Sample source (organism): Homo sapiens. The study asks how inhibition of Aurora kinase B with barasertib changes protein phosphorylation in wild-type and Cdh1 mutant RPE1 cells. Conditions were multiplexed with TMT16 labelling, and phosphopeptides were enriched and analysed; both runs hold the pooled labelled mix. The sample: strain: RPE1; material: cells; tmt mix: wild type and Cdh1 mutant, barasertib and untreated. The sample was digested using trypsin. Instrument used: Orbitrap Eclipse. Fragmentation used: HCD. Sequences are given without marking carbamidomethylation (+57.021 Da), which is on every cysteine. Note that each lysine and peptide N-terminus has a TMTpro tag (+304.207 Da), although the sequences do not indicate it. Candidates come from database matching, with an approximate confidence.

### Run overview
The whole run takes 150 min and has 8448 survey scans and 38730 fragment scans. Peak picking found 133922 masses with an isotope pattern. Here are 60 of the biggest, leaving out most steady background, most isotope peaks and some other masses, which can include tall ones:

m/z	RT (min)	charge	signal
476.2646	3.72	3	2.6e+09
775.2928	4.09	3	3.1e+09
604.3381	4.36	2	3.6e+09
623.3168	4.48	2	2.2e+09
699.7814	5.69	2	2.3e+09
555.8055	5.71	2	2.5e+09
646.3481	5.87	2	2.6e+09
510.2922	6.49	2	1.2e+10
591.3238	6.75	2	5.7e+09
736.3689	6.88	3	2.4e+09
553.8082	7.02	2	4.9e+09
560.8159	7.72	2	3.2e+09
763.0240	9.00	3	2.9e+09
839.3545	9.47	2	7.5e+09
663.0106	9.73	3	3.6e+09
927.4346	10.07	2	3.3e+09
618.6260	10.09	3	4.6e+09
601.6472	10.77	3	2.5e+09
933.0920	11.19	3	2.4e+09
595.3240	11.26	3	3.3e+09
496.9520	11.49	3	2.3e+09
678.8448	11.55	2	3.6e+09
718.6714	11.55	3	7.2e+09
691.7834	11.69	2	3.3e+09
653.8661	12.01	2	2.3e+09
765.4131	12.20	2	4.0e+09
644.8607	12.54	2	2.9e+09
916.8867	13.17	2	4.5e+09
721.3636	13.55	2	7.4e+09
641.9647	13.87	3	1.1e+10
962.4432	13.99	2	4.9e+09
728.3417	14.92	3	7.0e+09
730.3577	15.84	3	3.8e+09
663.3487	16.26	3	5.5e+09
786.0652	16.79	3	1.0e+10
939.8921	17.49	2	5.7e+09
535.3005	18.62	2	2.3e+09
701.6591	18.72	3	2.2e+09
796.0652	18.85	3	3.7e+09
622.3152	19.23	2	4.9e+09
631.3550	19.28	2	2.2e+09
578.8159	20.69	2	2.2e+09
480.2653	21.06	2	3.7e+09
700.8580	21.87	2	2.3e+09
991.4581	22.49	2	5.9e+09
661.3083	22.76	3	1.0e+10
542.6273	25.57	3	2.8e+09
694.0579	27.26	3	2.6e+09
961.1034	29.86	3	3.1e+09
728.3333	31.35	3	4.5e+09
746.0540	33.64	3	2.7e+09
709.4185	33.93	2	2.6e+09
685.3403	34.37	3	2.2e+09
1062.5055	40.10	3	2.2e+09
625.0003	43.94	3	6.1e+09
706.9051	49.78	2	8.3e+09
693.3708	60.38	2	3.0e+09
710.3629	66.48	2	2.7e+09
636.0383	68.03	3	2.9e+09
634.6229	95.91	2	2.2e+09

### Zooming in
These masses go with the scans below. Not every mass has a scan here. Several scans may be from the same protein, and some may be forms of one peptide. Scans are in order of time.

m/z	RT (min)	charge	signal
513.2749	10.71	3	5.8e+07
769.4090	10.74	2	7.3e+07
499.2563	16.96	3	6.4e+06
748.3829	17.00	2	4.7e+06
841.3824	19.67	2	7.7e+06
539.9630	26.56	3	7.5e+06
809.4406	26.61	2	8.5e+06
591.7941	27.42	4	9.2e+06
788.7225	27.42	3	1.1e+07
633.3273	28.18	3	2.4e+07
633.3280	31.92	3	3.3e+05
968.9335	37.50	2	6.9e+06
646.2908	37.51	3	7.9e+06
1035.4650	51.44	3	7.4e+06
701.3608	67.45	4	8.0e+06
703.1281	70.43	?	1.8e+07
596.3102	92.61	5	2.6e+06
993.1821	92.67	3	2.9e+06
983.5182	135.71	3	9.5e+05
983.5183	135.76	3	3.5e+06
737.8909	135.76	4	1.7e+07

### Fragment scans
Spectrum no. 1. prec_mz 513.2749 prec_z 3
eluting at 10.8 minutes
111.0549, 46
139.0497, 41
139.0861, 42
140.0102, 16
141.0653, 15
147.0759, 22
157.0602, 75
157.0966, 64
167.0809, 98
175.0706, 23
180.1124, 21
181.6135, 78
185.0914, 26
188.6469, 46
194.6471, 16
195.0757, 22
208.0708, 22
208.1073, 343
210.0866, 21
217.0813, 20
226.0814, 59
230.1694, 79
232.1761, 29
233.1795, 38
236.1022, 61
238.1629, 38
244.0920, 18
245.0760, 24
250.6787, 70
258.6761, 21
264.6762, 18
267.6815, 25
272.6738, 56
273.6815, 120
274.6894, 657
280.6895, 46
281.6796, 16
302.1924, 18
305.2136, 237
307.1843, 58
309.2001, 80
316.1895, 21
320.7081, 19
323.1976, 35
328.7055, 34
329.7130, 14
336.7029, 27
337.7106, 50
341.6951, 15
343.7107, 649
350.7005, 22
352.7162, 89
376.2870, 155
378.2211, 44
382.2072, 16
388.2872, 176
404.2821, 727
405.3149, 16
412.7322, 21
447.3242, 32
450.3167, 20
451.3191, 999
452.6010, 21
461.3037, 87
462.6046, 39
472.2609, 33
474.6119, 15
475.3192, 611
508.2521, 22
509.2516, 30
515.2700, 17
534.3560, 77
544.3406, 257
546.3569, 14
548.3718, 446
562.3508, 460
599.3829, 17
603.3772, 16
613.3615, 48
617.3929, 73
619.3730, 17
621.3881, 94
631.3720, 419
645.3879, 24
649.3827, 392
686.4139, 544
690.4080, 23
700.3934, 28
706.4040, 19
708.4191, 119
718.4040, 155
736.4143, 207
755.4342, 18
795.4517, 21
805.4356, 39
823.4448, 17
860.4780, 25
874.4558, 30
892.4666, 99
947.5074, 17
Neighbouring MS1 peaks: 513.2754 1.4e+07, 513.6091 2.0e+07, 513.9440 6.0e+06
Ranked matches:
1) VASSSSS[+79.9663]PK - 0.99
Protein: Probable JmjC domain-containing histone demethylation protein 2C (JMJD1C, Q15652)
Fragment assignments: 147.0759 -> internal-SS-CO, 157.0602 -> internal-SS-H2O, 175.0706 -> internal-SS, 274.6894 -> y2^2, 305.2136 -> intact tag, 309.2001 -> y3-H3PO4^2, 352.7162 -> y4-H3PO4^2, 376.2870 -> a1, 404.2821 -> b1, 447.3242 -> a2, 451.3191 -> y1, 475.3192 -> b2, 534.3560 -> a3, 544.3406 -> b3-H2O, 548.3718 -> y2, 562.3508 -> b3, 617.3929 -> y3-H3PO4, 621.3881 -> a4, 631.3720 -> b4-H2O, 649.3827 -> b4, 708.4191 -> a5, 718.4040 -> b5-H2O, 736.4143 -> b5, 795.4517 -> a6, 805.4356 -> b6-H2O, 823.4448 -> b6, 892.4666 -> b7-H3PO4

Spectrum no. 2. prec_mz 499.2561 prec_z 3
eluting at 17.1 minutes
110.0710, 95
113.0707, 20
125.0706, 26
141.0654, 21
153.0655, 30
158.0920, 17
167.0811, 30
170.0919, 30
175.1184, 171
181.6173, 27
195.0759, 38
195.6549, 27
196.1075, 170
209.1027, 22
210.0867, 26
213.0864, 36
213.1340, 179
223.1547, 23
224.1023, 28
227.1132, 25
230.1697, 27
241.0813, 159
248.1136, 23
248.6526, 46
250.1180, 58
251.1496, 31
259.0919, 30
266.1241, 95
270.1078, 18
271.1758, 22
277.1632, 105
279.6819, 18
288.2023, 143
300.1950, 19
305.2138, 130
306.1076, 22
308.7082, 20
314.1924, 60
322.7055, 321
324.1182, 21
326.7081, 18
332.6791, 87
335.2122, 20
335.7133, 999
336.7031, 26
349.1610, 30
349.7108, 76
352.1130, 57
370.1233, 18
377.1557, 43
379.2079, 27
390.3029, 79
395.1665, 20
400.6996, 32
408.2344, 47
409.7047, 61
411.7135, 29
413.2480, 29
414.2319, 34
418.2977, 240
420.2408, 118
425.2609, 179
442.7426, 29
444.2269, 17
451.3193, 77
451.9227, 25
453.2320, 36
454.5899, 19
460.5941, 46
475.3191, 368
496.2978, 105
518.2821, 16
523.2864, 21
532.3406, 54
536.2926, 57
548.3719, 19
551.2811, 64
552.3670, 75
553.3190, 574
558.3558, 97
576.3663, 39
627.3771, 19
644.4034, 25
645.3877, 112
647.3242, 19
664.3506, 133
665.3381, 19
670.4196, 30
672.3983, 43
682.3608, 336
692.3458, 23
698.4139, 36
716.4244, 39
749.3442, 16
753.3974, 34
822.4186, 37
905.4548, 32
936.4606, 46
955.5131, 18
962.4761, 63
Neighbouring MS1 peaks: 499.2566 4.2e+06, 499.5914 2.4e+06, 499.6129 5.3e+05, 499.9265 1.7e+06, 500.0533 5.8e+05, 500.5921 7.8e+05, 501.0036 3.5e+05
Ranked matches:
1) LGTS[+79.9663]AEGAHLR - 0.98
Protein: Rab3 GTPase-activating protein catalytic subunit (RAB3GAP1, Q15042)
Fragment assignments: 110.0710 -> imm H, 158.0920 -> y1-NH3, 175.1184 -> y1, 209.1027 -> internal-AH, 213.1340 -> y3^2, 223.1547 -> internal-HL-CO, 248.6526 -> y4^2, 251.1496 -> internal-HL, 266.1241 -> internal-GAH, 271.1758 -> y2-NH3, 277.1632 -> y5^2, 288.2023 -> y2, 305.2138 -> intact tag, 332.6791 -> y6-H2O^2, 379.2079 -> internal-GAHL, 390.3029 -> a1, 395.1665 -> internal-EGAH, 408.2344 -> y3-NH3, 411.7135 -> y8-H3PO4^2, 418.2977 -> b1, 425.2609 -> y3, 475.3191 -> b2, 496.2978 -> y4, 536.2926 -> y5-NH3, 548.3719 -> a3, 553.3190 -> y5, 558.3558 -> b3-H2O, 576.3663 -> b3, 645.3877 -> b4-H3PO4, 664.3506 -> y6-H2O, 665.3381 -> y6-NH3, 682.3608 -> y6, 716.4244 -> b5-H3PO4, 753.3974 -> y7, 822.4186 -> y8-H3PO4

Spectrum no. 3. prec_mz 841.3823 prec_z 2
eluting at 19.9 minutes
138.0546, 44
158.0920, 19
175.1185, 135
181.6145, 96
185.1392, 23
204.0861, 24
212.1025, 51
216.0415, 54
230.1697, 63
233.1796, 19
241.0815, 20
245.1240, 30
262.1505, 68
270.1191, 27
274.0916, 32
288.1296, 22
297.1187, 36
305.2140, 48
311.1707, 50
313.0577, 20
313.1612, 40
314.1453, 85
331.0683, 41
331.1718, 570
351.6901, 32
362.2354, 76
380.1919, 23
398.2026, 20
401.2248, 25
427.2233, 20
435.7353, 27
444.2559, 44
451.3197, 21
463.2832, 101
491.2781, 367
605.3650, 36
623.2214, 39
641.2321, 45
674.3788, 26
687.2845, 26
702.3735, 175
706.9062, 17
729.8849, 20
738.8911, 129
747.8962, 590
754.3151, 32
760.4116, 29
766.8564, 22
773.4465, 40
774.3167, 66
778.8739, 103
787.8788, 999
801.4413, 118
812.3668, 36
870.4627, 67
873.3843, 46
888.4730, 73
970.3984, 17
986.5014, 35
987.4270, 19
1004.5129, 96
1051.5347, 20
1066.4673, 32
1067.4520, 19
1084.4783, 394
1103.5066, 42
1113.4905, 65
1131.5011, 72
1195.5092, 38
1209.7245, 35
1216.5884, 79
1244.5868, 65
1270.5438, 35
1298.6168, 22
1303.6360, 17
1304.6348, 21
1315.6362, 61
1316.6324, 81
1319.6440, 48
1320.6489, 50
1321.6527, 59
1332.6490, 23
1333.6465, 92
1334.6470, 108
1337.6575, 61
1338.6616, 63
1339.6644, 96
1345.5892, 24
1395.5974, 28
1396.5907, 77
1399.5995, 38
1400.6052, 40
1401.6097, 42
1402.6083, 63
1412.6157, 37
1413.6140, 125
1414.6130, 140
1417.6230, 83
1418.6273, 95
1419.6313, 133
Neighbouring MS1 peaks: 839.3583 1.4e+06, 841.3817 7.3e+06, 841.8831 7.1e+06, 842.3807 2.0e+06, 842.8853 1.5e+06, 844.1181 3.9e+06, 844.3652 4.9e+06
Ranked matches: unknown

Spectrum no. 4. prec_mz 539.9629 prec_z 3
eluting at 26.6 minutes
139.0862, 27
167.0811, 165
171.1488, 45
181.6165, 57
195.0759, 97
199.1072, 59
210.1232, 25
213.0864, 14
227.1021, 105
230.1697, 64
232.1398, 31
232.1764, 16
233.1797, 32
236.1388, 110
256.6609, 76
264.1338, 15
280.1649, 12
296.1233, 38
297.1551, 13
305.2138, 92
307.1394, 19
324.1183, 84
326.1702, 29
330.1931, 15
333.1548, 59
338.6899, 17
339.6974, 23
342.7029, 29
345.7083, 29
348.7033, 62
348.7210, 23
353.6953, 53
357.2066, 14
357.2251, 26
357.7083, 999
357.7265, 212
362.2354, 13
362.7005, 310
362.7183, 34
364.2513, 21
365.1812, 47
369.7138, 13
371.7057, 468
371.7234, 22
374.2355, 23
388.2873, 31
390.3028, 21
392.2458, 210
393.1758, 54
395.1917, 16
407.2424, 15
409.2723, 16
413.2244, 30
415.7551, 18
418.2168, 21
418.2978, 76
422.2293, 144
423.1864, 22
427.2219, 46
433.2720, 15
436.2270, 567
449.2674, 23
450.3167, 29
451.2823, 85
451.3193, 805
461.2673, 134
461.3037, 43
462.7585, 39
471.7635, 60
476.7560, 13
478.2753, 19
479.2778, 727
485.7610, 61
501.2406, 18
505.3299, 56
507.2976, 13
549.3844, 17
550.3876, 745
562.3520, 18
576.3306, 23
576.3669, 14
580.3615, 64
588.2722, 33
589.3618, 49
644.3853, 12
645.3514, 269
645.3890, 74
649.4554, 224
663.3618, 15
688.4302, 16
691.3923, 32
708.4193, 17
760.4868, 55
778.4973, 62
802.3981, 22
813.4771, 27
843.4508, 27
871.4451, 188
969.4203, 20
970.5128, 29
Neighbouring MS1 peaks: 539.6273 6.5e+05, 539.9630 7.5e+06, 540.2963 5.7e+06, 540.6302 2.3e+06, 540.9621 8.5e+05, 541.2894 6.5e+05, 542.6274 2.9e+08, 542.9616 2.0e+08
Ranked matches:
1) SSPS[+79.9663]PEVVK - 0.99
Protein: Probable JmjC domain-containing histone demethylation protein 2C (JMJD1C, Q15652)
Fragment assignments: 305.2138 -> intact tag, 326.1702 -> internal-PEV, 364.2513 -> a1, 392.2458 -> b1, 451.2823 -> a2, 451.3193 -> y1, 461.2673 -> b2-H2O, 479.2778 -> b2, 550.3876 -> y2, 576.3306 -> b3, 645.3514 -> b4-H3PO4, 649.4554 -> y3, 760.4868 -> y4-H2O, 778.4973 -> y4, 871.4451 -> b6-H3PO4, 969.4203 -> b6, 970.5128 -> b7-H3PO4

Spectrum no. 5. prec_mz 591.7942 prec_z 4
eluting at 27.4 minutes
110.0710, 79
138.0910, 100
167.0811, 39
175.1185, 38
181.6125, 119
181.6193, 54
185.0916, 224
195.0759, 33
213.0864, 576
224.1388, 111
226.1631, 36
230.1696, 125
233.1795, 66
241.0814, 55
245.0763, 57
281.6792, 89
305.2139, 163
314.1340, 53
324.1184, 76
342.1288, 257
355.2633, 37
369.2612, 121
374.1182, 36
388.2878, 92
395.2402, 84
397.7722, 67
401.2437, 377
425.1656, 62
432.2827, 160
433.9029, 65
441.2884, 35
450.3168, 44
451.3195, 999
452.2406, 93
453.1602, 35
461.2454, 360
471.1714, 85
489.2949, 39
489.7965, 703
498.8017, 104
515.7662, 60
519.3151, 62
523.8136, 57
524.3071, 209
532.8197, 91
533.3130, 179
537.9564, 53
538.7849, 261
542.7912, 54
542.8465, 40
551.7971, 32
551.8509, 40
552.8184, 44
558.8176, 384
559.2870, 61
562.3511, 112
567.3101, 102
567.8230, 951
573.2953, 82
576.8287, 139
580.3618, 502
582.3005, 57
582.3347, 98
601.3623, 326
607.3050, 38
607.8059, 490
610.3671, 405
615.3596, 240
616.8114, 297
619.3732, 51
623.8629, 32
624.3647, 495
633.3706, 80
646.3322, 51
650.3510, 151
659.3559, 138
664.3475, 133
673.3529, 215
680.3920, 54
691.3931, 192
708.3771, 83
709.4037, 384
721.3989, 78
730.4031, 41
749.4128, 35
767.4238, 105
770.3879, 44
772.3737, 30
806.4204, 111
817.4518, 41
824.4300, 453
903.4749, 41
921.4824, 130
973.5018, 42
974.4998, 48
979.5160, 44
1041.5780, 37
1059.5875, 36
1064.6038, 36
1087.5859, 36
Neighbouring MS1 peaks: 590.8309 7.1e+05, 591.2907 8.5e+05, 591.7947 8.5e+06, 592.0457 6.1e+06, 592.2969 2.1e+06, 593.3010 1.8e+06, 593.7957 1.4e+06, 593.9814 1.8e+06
Ranked matches:
1) KGS[+79.9663]DSS[+79.9663]IPDEEK - 0.90
2) KGS[+79.9663]DS[+79.9663]SIPDEEK - 0.05
Protein: Probable JmjC domain-containing histone demethylation protein 2C (JMJD1C, Q15652)
Fragment assignments (top candidate): 226.1631 -> y1^2, 281.6792 -> y2-H2O^2, 305.2139 -> intact tag, 324.1184 -> internal-PDE-H2O, 342.1288 -> internal-PDE, 369.2612 -> b1^2, 374.1182 -> internal-DEE, 397.7722 -> b2^2, 432.2827 -> b3-H3PO4^2, 451.3195 -> y1, 452.2406 -> y5-H2O^2, 461.2454 -> y5^2, 471.1714 -> internal-PDEE, 489.7965 -> b4-H3PO4^2, 533.3130 -> b5-H3PO4^2, 538.7849 -> b4^2, 562.3511 -> y2-H2O, 573.2953 -> b5-H2O^2, 580.3618 -> y2, 582.3005 -> b5^2, 616.8114 -> b6-H3PO4^2, 673.3529 -> b7-H3PO4^2, 691.3931 -> y3-H2O, 709.4037 -> y3, 806.4204 -> y4-H2O, 824.4300 -> y4, 903.4749 -> y5-H2O, 921.4824 -> y5

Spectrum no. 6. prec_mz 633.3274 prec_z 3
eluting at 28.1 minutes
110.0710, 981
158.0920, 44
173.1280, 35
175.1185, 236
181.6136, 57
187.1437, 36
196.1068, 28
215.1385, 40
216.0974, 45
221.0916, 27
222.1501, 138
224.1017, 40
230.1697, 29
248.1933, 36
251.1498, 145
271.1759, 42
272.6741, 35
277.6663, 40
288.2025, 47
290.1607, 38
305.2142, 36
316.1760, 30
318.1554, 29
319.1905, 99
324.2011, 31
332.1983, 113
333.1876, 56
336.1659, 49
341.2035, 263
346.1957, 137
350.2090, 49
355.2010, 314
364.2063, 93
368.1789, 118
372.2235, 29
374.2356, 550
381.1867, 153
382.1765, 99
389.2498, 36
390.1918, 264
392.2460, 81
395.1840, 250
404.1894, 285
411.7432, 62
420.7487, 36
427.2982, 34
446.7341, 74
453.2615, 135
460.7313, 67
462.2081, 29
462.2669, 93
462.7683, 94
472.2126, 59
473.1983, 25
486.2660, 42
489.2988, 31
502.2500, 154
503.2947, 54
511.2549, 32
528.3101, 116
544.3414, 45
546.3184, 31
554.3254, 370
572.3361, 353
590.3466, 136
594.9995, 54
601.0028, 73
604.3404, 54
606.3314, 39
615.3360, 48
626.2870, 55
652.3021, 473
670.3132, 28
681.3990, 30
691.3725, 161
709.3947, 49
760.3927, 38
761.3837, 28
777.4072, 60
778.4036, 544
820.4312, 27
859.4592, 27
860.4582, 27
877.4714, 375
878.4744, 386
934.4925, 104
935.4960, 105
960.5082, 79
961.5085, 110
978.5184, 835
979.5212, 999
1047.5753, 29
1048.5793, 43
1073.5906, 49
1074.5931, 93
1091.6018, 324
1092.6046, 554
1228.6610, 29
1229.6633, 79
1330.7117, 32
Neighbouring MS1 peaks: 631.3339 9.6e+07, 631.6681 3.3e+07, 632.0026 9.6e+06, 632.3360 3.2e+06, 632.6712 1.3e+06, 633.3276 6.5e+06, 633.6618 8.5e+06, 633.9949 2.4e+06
Ranked matches:
1) S[+79.9663]PTHLTVSSTNTLR - 0.98
Protein: Probable JmjC domain-containing histone demethylation protein 2C (JMJD1C, Q15652)
Fragment assignments: 110.0710 -> imm H, 158.0920 -> y1-NH3, 175.1185 -> y1, 187.1437 -> internal-LT-CO, 215.1385 -> internal-LT, 216.0974 -> internal-TN, 251.1498 -> internal-HL, 271.1759 -> y2-NH3, 288.2025 -> y2, 305.2142 -> intact tag, 318.1554 -> internal-PTH-H2O, 336.1659 -> internal-PTH, 355.2010 -> b4-H3PO4^2, 372.2235 -> y3-NH3, 389.2498 -> y3, 395.1840 -> b4-H2O^2, 404.1894 -> b4^2, 411.7432 -> b5-H3PO4^2, 460.7313 -> b5^2, 462.2669 -> b6-H3PO4^2, 462.7683 -> b6-H3PO4^2 13C, 472.2126 -> b1, 486.2660 -> y4-NH3, 502.2500 -> b6-H2O^2, 503.2947 -> y4, 511.2549 -> b6^2, 572.3361 -> b3-H3PO4, 604.3404 -> y5, 652.3021 -> b3-H2O, 670.3132 -> b3, 691.3725 -> y6, 709.3947 -> b4-H3PO4, 760.3927 -> y7-H2O, 761.3837 -> y7-NH3, 778.4036 -> y7, 859.4592 -> y8-H2O, 860.4582 -> y8-H2O 13C, 877.4714 -> y8, 878.4744 -> y8 13C, 960.5082 -> y9-H2O, 978.5184 -> y9, 979.5212 -> y9 13C, 1073.5906 -> y10-H2O, 1091.6018 -> y10, 1228.6610 -> y11

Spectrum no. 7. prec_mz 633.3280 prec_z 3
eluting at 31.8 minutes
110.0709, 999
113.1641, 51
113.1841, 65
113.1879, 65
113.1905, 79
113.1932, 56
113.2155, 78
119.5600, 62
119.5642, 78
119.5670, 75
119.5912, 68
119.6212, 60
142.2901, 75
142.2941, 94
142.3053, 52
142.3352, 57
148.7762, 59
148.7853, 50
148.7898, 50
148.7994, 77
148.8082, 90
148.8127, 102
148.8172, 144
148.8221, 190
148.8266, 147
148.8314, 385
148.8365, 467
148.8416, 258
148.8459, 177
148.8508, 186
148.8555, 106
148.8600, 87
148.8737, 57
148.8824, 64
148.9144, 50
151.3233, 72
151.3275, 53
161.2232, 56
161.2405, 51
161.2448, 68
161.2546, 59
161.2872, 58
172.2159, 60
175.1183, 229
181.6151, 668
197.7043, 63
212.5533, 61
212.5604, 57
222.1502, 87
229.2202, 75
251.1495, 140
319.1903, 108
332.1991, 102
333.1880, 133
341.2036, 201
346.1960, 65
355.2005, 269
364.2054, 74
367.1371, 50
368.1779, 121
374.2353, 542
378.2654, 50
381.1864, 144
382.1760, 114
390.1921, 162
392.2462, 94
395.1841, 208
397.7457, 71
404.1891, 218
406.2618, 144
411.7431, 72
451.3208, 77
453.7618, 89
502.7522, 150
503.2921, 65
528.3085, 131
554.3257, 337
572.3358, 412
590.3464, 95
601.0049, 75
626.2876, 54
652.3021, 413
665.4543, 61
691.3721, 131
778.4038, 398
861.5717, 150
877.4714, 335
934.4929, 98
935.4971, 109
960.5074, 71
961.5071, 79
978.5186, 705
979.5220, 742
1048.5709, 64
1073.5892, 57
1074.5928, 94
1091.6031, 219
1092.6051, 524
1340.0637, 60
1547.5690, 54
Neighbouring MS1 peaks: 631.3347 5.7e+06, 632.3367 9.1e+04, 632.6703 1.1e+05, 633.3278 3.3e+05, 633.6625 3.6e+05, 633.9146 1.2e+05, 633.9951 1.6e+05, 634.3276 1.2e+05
Same precursor as scan 6, but 4 min later. Shared peaks include scan 6's b4^2, y1, y4, y6, y7, y8, y9 and y10.
Ranked matches:
1) S[+79.9663]PTHLTVSSTNTLR - 0.95
2) SPT[+79.9663]HLTVSSTNTLR - 0.05
Protein: Probable JmjC domain-containing histone demethylation protein 2C (JMJD1C, Q15652)
Fragment assignments (top candidate): 110.0709 -> imm H, 175.1183 -> y1, 355.2005 -> b4-H3PO4^2, 395.1841 -> b4-H2O^2, 404.1891 -> b4^2, 411.7431 -> b5-H3PO4^2, 503.2921 -> y4, 572.3358 -> b3-H3PO4, 652.3021 -> b3-H2O, 691.3721 -> y6, 778.4038 -> y7, 877.4714 -> y8, 960.5074 -> y9-H2O, 961.5071 -> y9-H2O 13C, 978.5186 -> y9, 979.5220 -> y9 13C, 1073.5892 -> y10-H2O, 1091.6031 -> y10

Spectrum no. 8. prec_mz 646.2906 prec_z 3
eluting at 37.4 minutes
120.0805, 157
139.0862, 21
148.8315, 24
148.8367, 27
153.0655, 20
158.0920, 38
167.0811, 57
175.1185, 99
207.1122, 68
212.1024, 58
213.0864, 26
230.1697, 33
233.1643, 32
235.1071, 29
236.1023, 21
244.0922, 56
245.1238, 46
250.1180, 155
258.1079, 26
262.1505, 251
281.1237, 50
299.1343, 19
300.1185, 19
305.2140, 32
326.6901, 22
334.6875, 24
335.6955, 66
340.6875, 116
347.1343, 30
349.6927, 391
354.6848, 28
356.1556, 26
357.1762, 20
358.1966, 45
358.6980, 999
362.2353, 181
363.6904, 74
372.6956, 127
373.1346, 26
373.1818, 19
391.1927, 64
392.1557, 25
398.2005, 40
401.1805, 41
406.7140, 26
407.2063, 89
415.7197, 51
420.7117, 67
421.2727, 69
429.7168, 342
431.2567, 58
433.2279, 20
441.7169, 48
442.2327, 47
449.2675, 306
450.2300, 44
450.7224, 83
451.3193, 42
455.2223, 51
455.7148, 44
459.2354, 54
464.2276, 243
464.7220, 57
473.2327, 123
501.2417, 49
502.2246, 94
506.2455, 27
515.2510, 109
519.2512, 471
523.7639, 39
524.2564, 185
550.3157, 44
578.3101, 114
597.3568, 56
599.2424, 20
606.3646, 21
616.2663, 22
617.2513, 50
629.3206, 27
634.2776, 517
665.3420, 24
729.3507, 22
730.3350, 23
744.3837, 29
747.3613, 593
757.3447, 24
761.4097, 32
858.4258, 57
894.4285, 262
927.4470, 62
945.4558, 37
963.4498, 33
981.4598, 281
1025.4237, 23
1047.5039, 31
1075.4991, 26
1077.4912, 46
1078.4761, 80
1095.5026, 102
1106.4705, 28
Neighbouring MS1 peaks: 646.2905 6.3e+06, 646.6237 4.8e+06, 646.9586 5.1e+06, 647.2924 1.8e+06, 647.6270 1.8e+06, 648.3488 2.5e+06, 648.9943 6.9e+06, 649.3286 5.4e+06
Ranked matches:
1) GSES[+79.9663]PNSFLDQESR - 0.99
Protein: CNK3/IPCEF1 fusion protein (CNK3/IPCEF1, G9CGD6) (or a close relative)
Fragment assignments: 120.0805 -> imm F, 158.0920 -> y1-NH3, 175.1185 -> y1, 207.1122 -> internal-SF-CO, 212.1024 -> internal-PN, 235.1071 -> internal-SF, 244.0922 -> internal-DQ, 245.1238 -> y2-NH3, 258.1079 -> internal-QE, 262.1505 -> y2, 281.1237 -> internal-PNS-H2O, 299.1343 -> internal-PNS, 305.2140 -> intact tag, 357.1762 -> internal-LDQ, 362.2353 -> b1, 373.1346 -> internal-DQE, 373.1818 -> y3-H2O, 391.1927 -> y3, 421.2727 -> a2, 431.2567 -> b2-H2O, 449.2675 -> b2, 501.2417 -> y4-H2O, 502.2246 -> y4-NH3, 519.2512 -> y4, 550.3157 -> a3, 578.3101 -> b3, 616.2663 -> y5-H2O, 617.2513 -> y5-NH3, 634.2776 -> y5, 729.3507 -> y6-H2O, 730.3350 -> y6-NH3, 744.3837 -> b5-H3PO4, 747.3613 -> y6, 858.4258 -> b6-H3PO4, 894.4285 -> y7, 945.4558 -> b7-H3PO4, 963.4498 -> y8-H2O, 981.4598 -> y8, 1025.4237 -> b7-H2O, 1077.4912 -> y9-H2O, 1078.4761 -> y9-NH3, 1095.5026 -> y9

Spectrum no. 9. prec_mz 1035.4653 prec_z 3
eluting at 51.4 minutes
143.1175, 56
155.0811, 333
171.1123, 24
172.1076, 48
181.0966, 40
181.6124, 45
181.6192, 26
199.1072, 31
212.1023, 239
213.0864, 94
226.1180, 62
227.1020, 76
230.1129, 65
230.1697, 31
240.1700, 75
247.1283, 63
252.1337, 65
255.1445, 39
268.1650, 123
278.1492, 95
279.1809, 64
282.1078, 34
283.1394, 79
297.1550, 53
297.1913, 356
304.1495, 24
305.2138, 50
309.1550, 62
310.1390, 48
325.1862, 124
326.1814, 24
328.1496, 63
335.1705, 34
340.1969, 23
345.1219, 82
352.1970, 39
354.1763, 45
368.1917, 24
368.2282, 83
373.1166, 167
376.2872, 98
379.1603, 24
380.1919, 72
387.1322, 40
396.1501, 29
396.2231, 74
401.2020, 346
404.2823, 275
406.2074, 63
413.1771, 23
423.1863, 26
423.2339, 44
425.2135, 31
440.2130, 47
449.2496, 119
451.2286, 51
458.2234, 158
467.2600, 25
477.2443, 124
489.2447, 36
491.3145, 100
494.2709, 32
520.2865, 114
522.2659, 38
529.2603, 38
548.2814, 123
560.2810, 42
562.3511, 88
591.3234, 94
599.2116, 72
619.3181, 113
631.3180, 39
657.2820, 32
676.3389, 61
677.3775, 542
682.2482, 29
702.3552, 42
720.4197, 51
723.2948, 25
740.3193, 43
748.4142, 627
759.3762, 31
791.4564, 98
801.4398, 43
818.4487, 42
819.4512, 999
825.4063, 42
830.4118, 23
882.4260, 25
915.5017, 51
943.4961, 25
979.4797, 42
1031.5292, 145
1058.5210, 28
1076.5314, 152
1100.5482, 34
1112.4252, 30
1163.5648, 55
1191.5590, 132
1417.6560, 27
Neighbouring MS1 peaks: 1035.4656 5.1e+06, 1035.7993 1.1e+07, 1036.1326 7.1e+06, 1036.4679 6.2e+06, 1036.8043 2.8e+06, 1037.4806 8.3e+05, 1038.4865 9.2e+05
Ranked matches:
1) VSADAAPDCPETSNQT[+79.9663]PPGPGAAAGPGID - 0.70
2) VSADAAPDCPETS[+79.9663]NQTPPGPGAAAGPGID - 0.20
3) VSADAAPDCPET[+79.9663]SNQTPPGPGAAAGPGID - 0.10
Protein: tRNA (guanine(26)-N(2))-dimethyltransferase (TRMT1, Q9NXH9)
Fragment assignments (top candidate): 143.1175 -> internal-GI-CO, 155.0811 -> internal-PG, 171.1123 -> internal-GI, 199.1072 -> internal-PE-CO, 212.1023 -> internal-GPG, 213.0864 -> internal-PD, 226.1180 -> internal-PGA, 227.1020 -> internal-PE, 247.1283 -> y2, 252.1337 -> internal-PPG, 268.1650 -> internal-PGI, 283.1394 -> internal-GPGA, 297.1550 -> internal-PGAA, 304.1495 -> y3, 305.2138 -> intact tag, 309.1550 -> internal-PGPG, 310.1390 -> internal-PET-H2O, 325.1862 -> internal-GPGI, 328.1496 -> internal-PET, 368.1917 -> internal-PGAAA, 373.1166 -> internal-PDC, 376.2872 -> a1, 380.1919 -> internal-PGPGA, 387.1322 -> internal-CPE, 401.2020 -> y4, 404.2823 -> b1, 406.2074 -> internal-PPGPG, 425.2135 -> internal-PGAAAG, 440.2130 -> y5-H2O, 451.2286 -> internal-PGPGAA, 458.2234 -> y5, 477.2443 -> internal-PPGPGA, 491.3145 -> b2, 529.2603 -> y6, 562.3511 -> b3, 599.2116 -> internal-PDCPE, 657.2820 -> internal-PETSNQ, 677.3775 -> b4, 720.4197 -> a5, 748.4142 -> b5, 791.4564 -> a6, 801.4398 -> b6-H2O, 819.4512 -> b6, 825.4063 -> y10, 882.4260 -> y11, 979.4797 -> y12, 1031.5292 -> b8, 1058.5210 -> y13-H2O, 1076.5314 -> y13, 1163.5648 -> a9, 1191.5590 -> b9, 1417.6560 -> b11

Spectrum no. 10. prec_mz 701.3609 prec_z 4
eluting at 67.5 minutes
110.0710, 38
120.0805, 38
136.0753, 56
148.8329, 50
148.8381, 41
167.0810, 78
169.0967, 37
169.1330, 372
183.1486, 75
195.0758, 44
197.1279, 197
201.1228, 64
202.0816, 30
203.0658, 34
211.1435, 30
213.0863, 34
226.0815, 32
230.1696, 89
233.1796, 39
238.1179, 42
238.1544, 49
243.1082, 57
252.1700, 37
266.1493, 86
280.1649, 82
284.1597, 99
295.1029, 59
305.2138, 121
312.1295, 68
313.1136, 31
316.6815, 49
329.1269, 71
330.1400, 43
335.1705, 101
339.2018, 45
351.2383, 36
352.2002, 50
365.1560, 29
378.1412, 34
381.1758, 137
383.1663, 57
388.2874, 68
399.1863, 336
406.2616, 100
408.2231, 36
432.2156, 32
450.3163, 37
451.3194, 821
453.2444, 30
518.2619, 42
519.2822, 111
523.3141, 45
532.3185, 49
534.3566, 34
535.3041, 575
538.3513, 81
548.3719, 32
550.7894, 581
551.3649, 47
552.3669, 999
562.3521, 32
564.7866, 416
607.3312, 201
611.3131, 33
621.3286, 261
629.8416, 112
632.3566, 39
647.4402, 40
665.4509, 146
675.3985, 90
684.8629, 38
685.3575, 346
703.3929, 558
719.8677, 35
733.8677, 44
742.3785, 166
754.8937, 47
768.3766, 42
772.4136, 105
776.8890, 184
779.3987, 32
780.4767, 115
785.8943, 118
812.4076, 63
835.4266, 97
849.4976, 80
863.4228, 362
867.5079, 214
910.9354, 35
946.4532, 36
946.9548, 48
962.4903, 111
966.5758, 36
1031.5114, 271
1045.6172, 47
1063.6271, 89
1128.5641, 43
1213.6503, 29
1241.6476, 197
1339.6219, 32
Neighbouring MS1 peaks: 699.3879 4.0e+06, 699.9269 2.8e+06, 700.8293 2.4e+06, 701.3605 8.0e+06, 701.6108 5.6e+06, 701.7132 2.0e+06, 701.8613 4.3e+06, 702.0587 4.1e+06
Ranked matches:
1) TEPACVS[+79.9663]PIQNSAPVSDLTK - 0.99
Protein: Zinc finger protein basonuclin-2 (BNC2, Q6ZN30)
Fragment assignments: 169.0967 -> internal-PA, 169.1330 -> internal-PV-CO, 183.1486 -> internal-PI-CO, 197.1279 -> internal-PV, 202.0816 -> internal-NS, 203.0658 -> internal-SD, 211.1435 -> internal-PI, 243.1082 -> internal-QN, 266.1493 -> internal-PVS-H2O, 284.1597 -> internal-PVS, 305.2138 -> intact tag, 312.1295 -> internal-QNS-H2O, 329.1269 -> internal-PAC, 330.1400 -> internal-QNS, 339.2018 -> internal-PIQ, 378.1412 -> internal-S[+79.9663]PI, 399.1863 -> internal-PVSD, 406.2616 -> b1, 451.3194 -> y1, 453.2444 -> internal-PIQN, 523.3141 -> y7-H2O^2, 532.3185 -> y7^2, 534.3566 -> y2-H2O, 535.3041 -> b2, 552.3669 -> y2, 611.3131 -> internal-PIQNSA, 632.3566 -> b3, 647.4402 -> y3-H2O, 665.4509 -> y3, 675.3985 -> a4, 703.3929 -> b4, 780.4767 -> y4, 835.4266 -> a5, 849.4976 -> y5-H2O, 863.4228 -> b5, 867.5079 -> y5, 962.4903 -> b6, 966.5758 -> y6, 1031.5114 -> b7-H3PO4, 1045.6172 -> y7-H2O, 1063.6271 -> y7, 1128.5641 -> b8-H3PO4, 1241.6476 -> b9-H3PO4, 1339.6219 -> b9

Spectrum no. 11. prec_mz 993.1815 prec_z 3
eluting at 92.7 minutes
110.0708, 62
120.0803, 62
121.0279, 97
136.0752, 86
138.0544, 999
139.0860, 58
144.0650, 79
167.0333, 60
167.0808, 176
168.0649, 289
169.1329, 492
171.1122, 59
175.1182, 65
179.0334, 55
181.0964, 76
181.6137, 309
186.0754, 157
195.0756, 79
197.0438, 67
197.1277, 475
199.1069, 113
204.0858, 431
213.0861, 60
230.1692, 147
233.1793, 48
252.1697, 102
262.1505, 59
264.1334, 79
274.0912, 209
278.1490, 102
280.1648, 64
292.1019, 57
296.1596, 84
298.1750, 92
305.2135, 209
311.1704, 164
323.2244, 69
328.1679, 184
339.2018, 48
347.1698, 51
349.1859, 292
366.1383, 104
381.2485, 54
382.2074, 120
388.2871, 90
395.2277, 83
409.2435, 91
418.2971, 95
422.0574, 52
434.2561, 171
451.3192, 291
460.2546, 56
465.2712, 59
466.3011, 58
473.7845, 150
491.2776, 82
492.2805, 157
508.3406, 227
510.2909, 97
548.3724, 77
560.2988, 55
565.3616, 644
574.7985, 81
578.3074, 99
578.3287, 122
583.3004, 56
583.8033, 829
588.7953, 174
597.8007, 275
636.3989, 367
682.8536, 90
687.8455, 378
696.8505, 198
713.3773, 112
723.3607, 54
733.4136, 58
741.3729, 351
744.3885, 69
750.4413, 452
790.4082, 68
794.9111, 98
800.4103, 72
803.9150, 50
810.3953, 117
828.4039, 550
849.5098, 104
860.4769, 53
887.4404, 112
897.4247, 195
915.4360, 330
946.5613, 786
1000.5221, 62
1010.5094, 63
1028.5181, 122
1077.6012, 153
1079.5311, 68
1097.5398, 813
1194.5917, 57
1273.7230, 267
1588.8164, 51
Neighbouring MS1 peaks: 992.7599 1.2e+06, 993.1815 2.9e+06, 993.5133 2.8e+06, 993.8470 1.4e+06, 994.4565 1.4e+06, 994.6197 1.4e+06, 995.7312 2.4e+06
Ranked matches:
1) EGSYSSLS[+79.9663]PPTLTPVMPVNAGGK - 0.99
Protein: Probable JmjC domain-containing histone demethylation protein 2C (JMJD1C, Q15652)
Fragment assignments: 136.0752 -> imm Y, 278.1490 -> internal-PPT-H2O, 280.1648 -> internal-TPV-H2O, 296.1596 -> internal-PPT, 298.1750 -> internal-TPV, 305.2135 -> intact tag, 311.1704 -> internal-PVN, 328.1679 -> internal-PVM, 382.2074 -> internal-PVNA, 409.2435 -> internal-PPTL, 434.2561 -> b1, 451.3192 -> y1, 465.2712 -> y7-NH3^2, 473.7845 -> y7^2, 491.2776 -> b2, 508.3406 -> y2, 510.2909 -> internal-PPTLT, 560.2988 -> b3-H2O, 565.3616 -> y3, 578.3074 -> b3, 636.3989 -> y4, 713.3773 -> a4, 723.3607 -> b4-H2O, 733.4136 -> y5-NH3, 741.3729 -> b4, 750.4413 -> y5, 800.4103 -> a5, 810.3953 -> b5-H2O, 828.4039 -> b5, 849.5098 -> y6, 887.4404 -> a6, 897.4247 -> b6-H2O, 915.4360 -> b6, 946.5613 -> y7, 1000.5221 -> a7, 1010.5094 -> b7-H2O, 1028.5181 -> b7, 1077.6012 -> y8, 1097.5398 -> b8-H3PO4, 1194.5917 -> b9-H3PO4, 1273.7230 -> y10

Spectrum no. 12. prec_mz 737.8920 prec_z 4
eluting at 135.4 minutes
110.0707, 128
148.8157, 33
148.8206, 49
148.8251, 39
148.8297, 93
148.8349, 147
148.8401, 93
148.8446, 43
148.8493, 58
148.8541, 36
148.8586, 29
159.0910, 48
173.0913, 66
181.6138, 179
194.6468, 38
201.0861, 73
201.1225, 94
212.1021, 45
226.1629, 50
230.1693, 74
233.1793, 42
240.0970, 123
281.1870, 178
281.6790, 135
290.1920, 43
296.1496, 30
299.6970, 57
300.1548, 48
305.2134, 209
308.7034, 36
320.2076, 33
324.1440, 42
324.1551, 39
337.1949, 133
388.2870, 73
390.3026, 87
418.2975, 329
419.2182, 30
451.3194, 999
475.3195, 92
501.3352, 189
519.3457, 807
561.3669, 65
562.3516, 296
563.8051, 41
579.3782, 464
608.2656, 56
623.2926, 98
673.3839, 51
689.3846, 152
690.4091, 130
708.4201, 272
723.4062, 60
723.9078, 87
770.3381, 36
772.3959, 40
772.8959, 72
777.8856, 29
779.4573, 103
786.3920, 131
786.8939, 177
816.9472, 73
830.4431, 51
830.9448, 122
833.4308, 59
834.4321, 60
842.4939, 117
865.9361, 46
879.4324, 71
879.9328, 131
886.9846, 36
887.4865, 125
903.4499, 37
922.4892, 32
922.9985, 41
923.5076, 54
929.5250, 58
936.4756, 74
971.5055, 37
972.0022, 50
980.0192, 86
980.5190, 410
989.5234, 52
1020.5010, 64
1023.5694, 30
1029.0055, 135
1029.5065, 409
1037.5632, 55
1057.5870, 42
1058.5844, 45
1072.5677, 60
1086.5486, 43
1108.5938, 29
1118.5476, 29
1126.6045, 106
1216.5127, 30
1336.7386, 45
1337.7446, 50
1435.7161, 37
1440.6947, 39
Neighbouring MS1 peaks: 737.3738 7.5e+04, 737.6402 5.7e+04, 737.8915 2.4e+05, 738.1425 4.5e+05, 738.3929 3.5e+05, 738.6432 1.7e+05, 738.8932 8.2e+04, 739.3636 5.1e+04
Ranked matches:
1) LTPPESQS[+79.9663]PLHWLADLAEQK - 0.99
Protein: Probable JmjC domain-containing histone demethylation protein 2C (JMJD1C, Q15652)
Fragment assignments: 110.0707 -> imm H, 159.0910 -> imm W, 173.0913 -> internal-AE-CO, 201.0861 -> internal-AE, 226.1629 -> y1^2, 281.6790 -> y2-NH3^2, 290.1920 -> y2^2, 296.1496 -> internal-HW-CO, 300.1548 -> internal-LAD, 305.2134 -> intact tag, 324.1440 -> internal-HW, 324.1551 -> internal-PPE, 390.3026 -> a1, 418.2975 -> b1, 451.3194 -> y1, 501.3352 -> b2-H2O, 519.3457 -> b2, 561.3669 -> y2-H2O, 562.3516 -> y2-NH3, 579.3782 -> y2, 689.3846 -> y9^2, 690.4091 -> y3-H2O, 708.4201 -> y3, 777.8856 -> b11-NH3^2, 779.4573 -> y4, 786.3920 -> b11^2, 786.8939 -> b11^2 13C, 830.4431 -> b12-H3PO4^2, 842.4939 -> b5, 879.4324 -> b12^2, 879.9328 -> b12^2 13C, 886.9846 -> b13-H3PO4^2, 929.5250 -> b6, 980.0192 -> b15-H3PO4^2, 1020.5010 -> b15-NH3^2, 1029.0055 -> b15^2, 1057.5870 -> b7, 1058.5844 -> b7 13C, 1118.5476 -> y16^2, 1126.6045 -> b8-H3PO4, 1336.7386 -> b10-H3PO4, 1337.7446 -> b10-H3PO4 13C

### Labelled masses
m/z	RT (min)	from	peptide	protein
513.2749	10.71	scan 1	VASSSSS[+79.9663]PK	JMJD1C
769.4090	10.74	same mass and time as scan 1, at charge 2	VASSSSS[+79.9663]PK	JMJD1C
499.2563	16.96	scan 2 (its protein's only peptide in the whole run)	LGTS[+79.9663]AEGAHLR	RAB3GAP1 (rests on one peptide)
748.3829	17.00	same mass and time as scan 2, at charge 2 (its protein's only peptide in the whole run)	LGTS[+79.9663]AEGAHLR	RAB3GAP1 (rests on one peptide)
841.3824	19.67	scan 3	unknown	-
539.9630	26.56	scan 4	SSPS[+79.9663]PEVVK	JMJD1C
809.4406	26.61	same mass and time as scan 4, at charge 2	SSPS[+79.9663]PEVVK	JMJD1C
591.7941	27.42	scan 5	KGS[+79.9663]DSS[+79.9663]IPDEEK (site uncertain)	JMJD1C
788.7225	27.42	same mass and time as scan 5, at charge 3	KGS[+79.9663]DSS[+79.9663]IPDEEK (site uncertain)	JMJD1C
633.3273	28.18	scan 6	S[+79.9663]PTHLTVSSTNTLR	JMJD1C
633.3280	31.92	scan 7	S[+79.9663]PTHLTVSSTNTLR (site uncertain)	JMJD1C
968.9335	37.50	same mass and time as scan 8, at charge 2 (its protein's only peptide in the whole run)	GSES[+79.9663]PNSFLDQESR	CNK3/IPCEF1 (or a close relative) (rests on one peptide)
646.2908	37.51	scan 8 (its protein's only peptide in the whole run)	GSES[+79.9663]PNSFLDQESR	CNK3/IPCEF1 (or a close relative) (rests on one peptide)
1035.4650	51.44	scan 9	VSADAAPDCPETSNQT[+79.9663]PPGPGAAAGPGID (site uncertain)	TRMT1
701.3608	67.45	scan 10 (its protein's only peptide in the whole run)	TEPACVS[+79.9663]PIQNSAPVSDLTK	BNC2 (rests on one peptide)
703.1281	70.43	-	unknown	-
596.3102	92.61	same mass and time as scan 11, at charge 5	EGSYSSLS[+79.9663]PPTLTPVMPVNAGGK	JMJD1C
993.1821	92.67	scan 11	EGSYSSLS[+79.9663]PPTLTPVMPVNAGGK	JMJD1C
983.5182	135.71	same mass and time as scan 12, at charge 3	LTPPESQS[+79.9663]PLHWLADLAEQK	JMJD1C
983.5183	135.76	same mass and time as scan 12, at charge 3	LTPPESQS[+79.9663]PLHWLADLAEQK	JMJD1C
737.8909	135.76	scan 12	LTPPESQS[+79.9663]PLHWLADLAEQK	JMJD1C

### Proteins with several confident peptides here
- Scans 1, 4, 5, 6, 7, 11 and 12: 6 peptides of Probable JmjC domain-containing histone demethylation protein 2C (JMJD1C, Q15652). These scans cover residues 315-326, 638-646, 1052-1060, 1185-1198, 1221-1243 and 2000-2019 of its 2540 residues.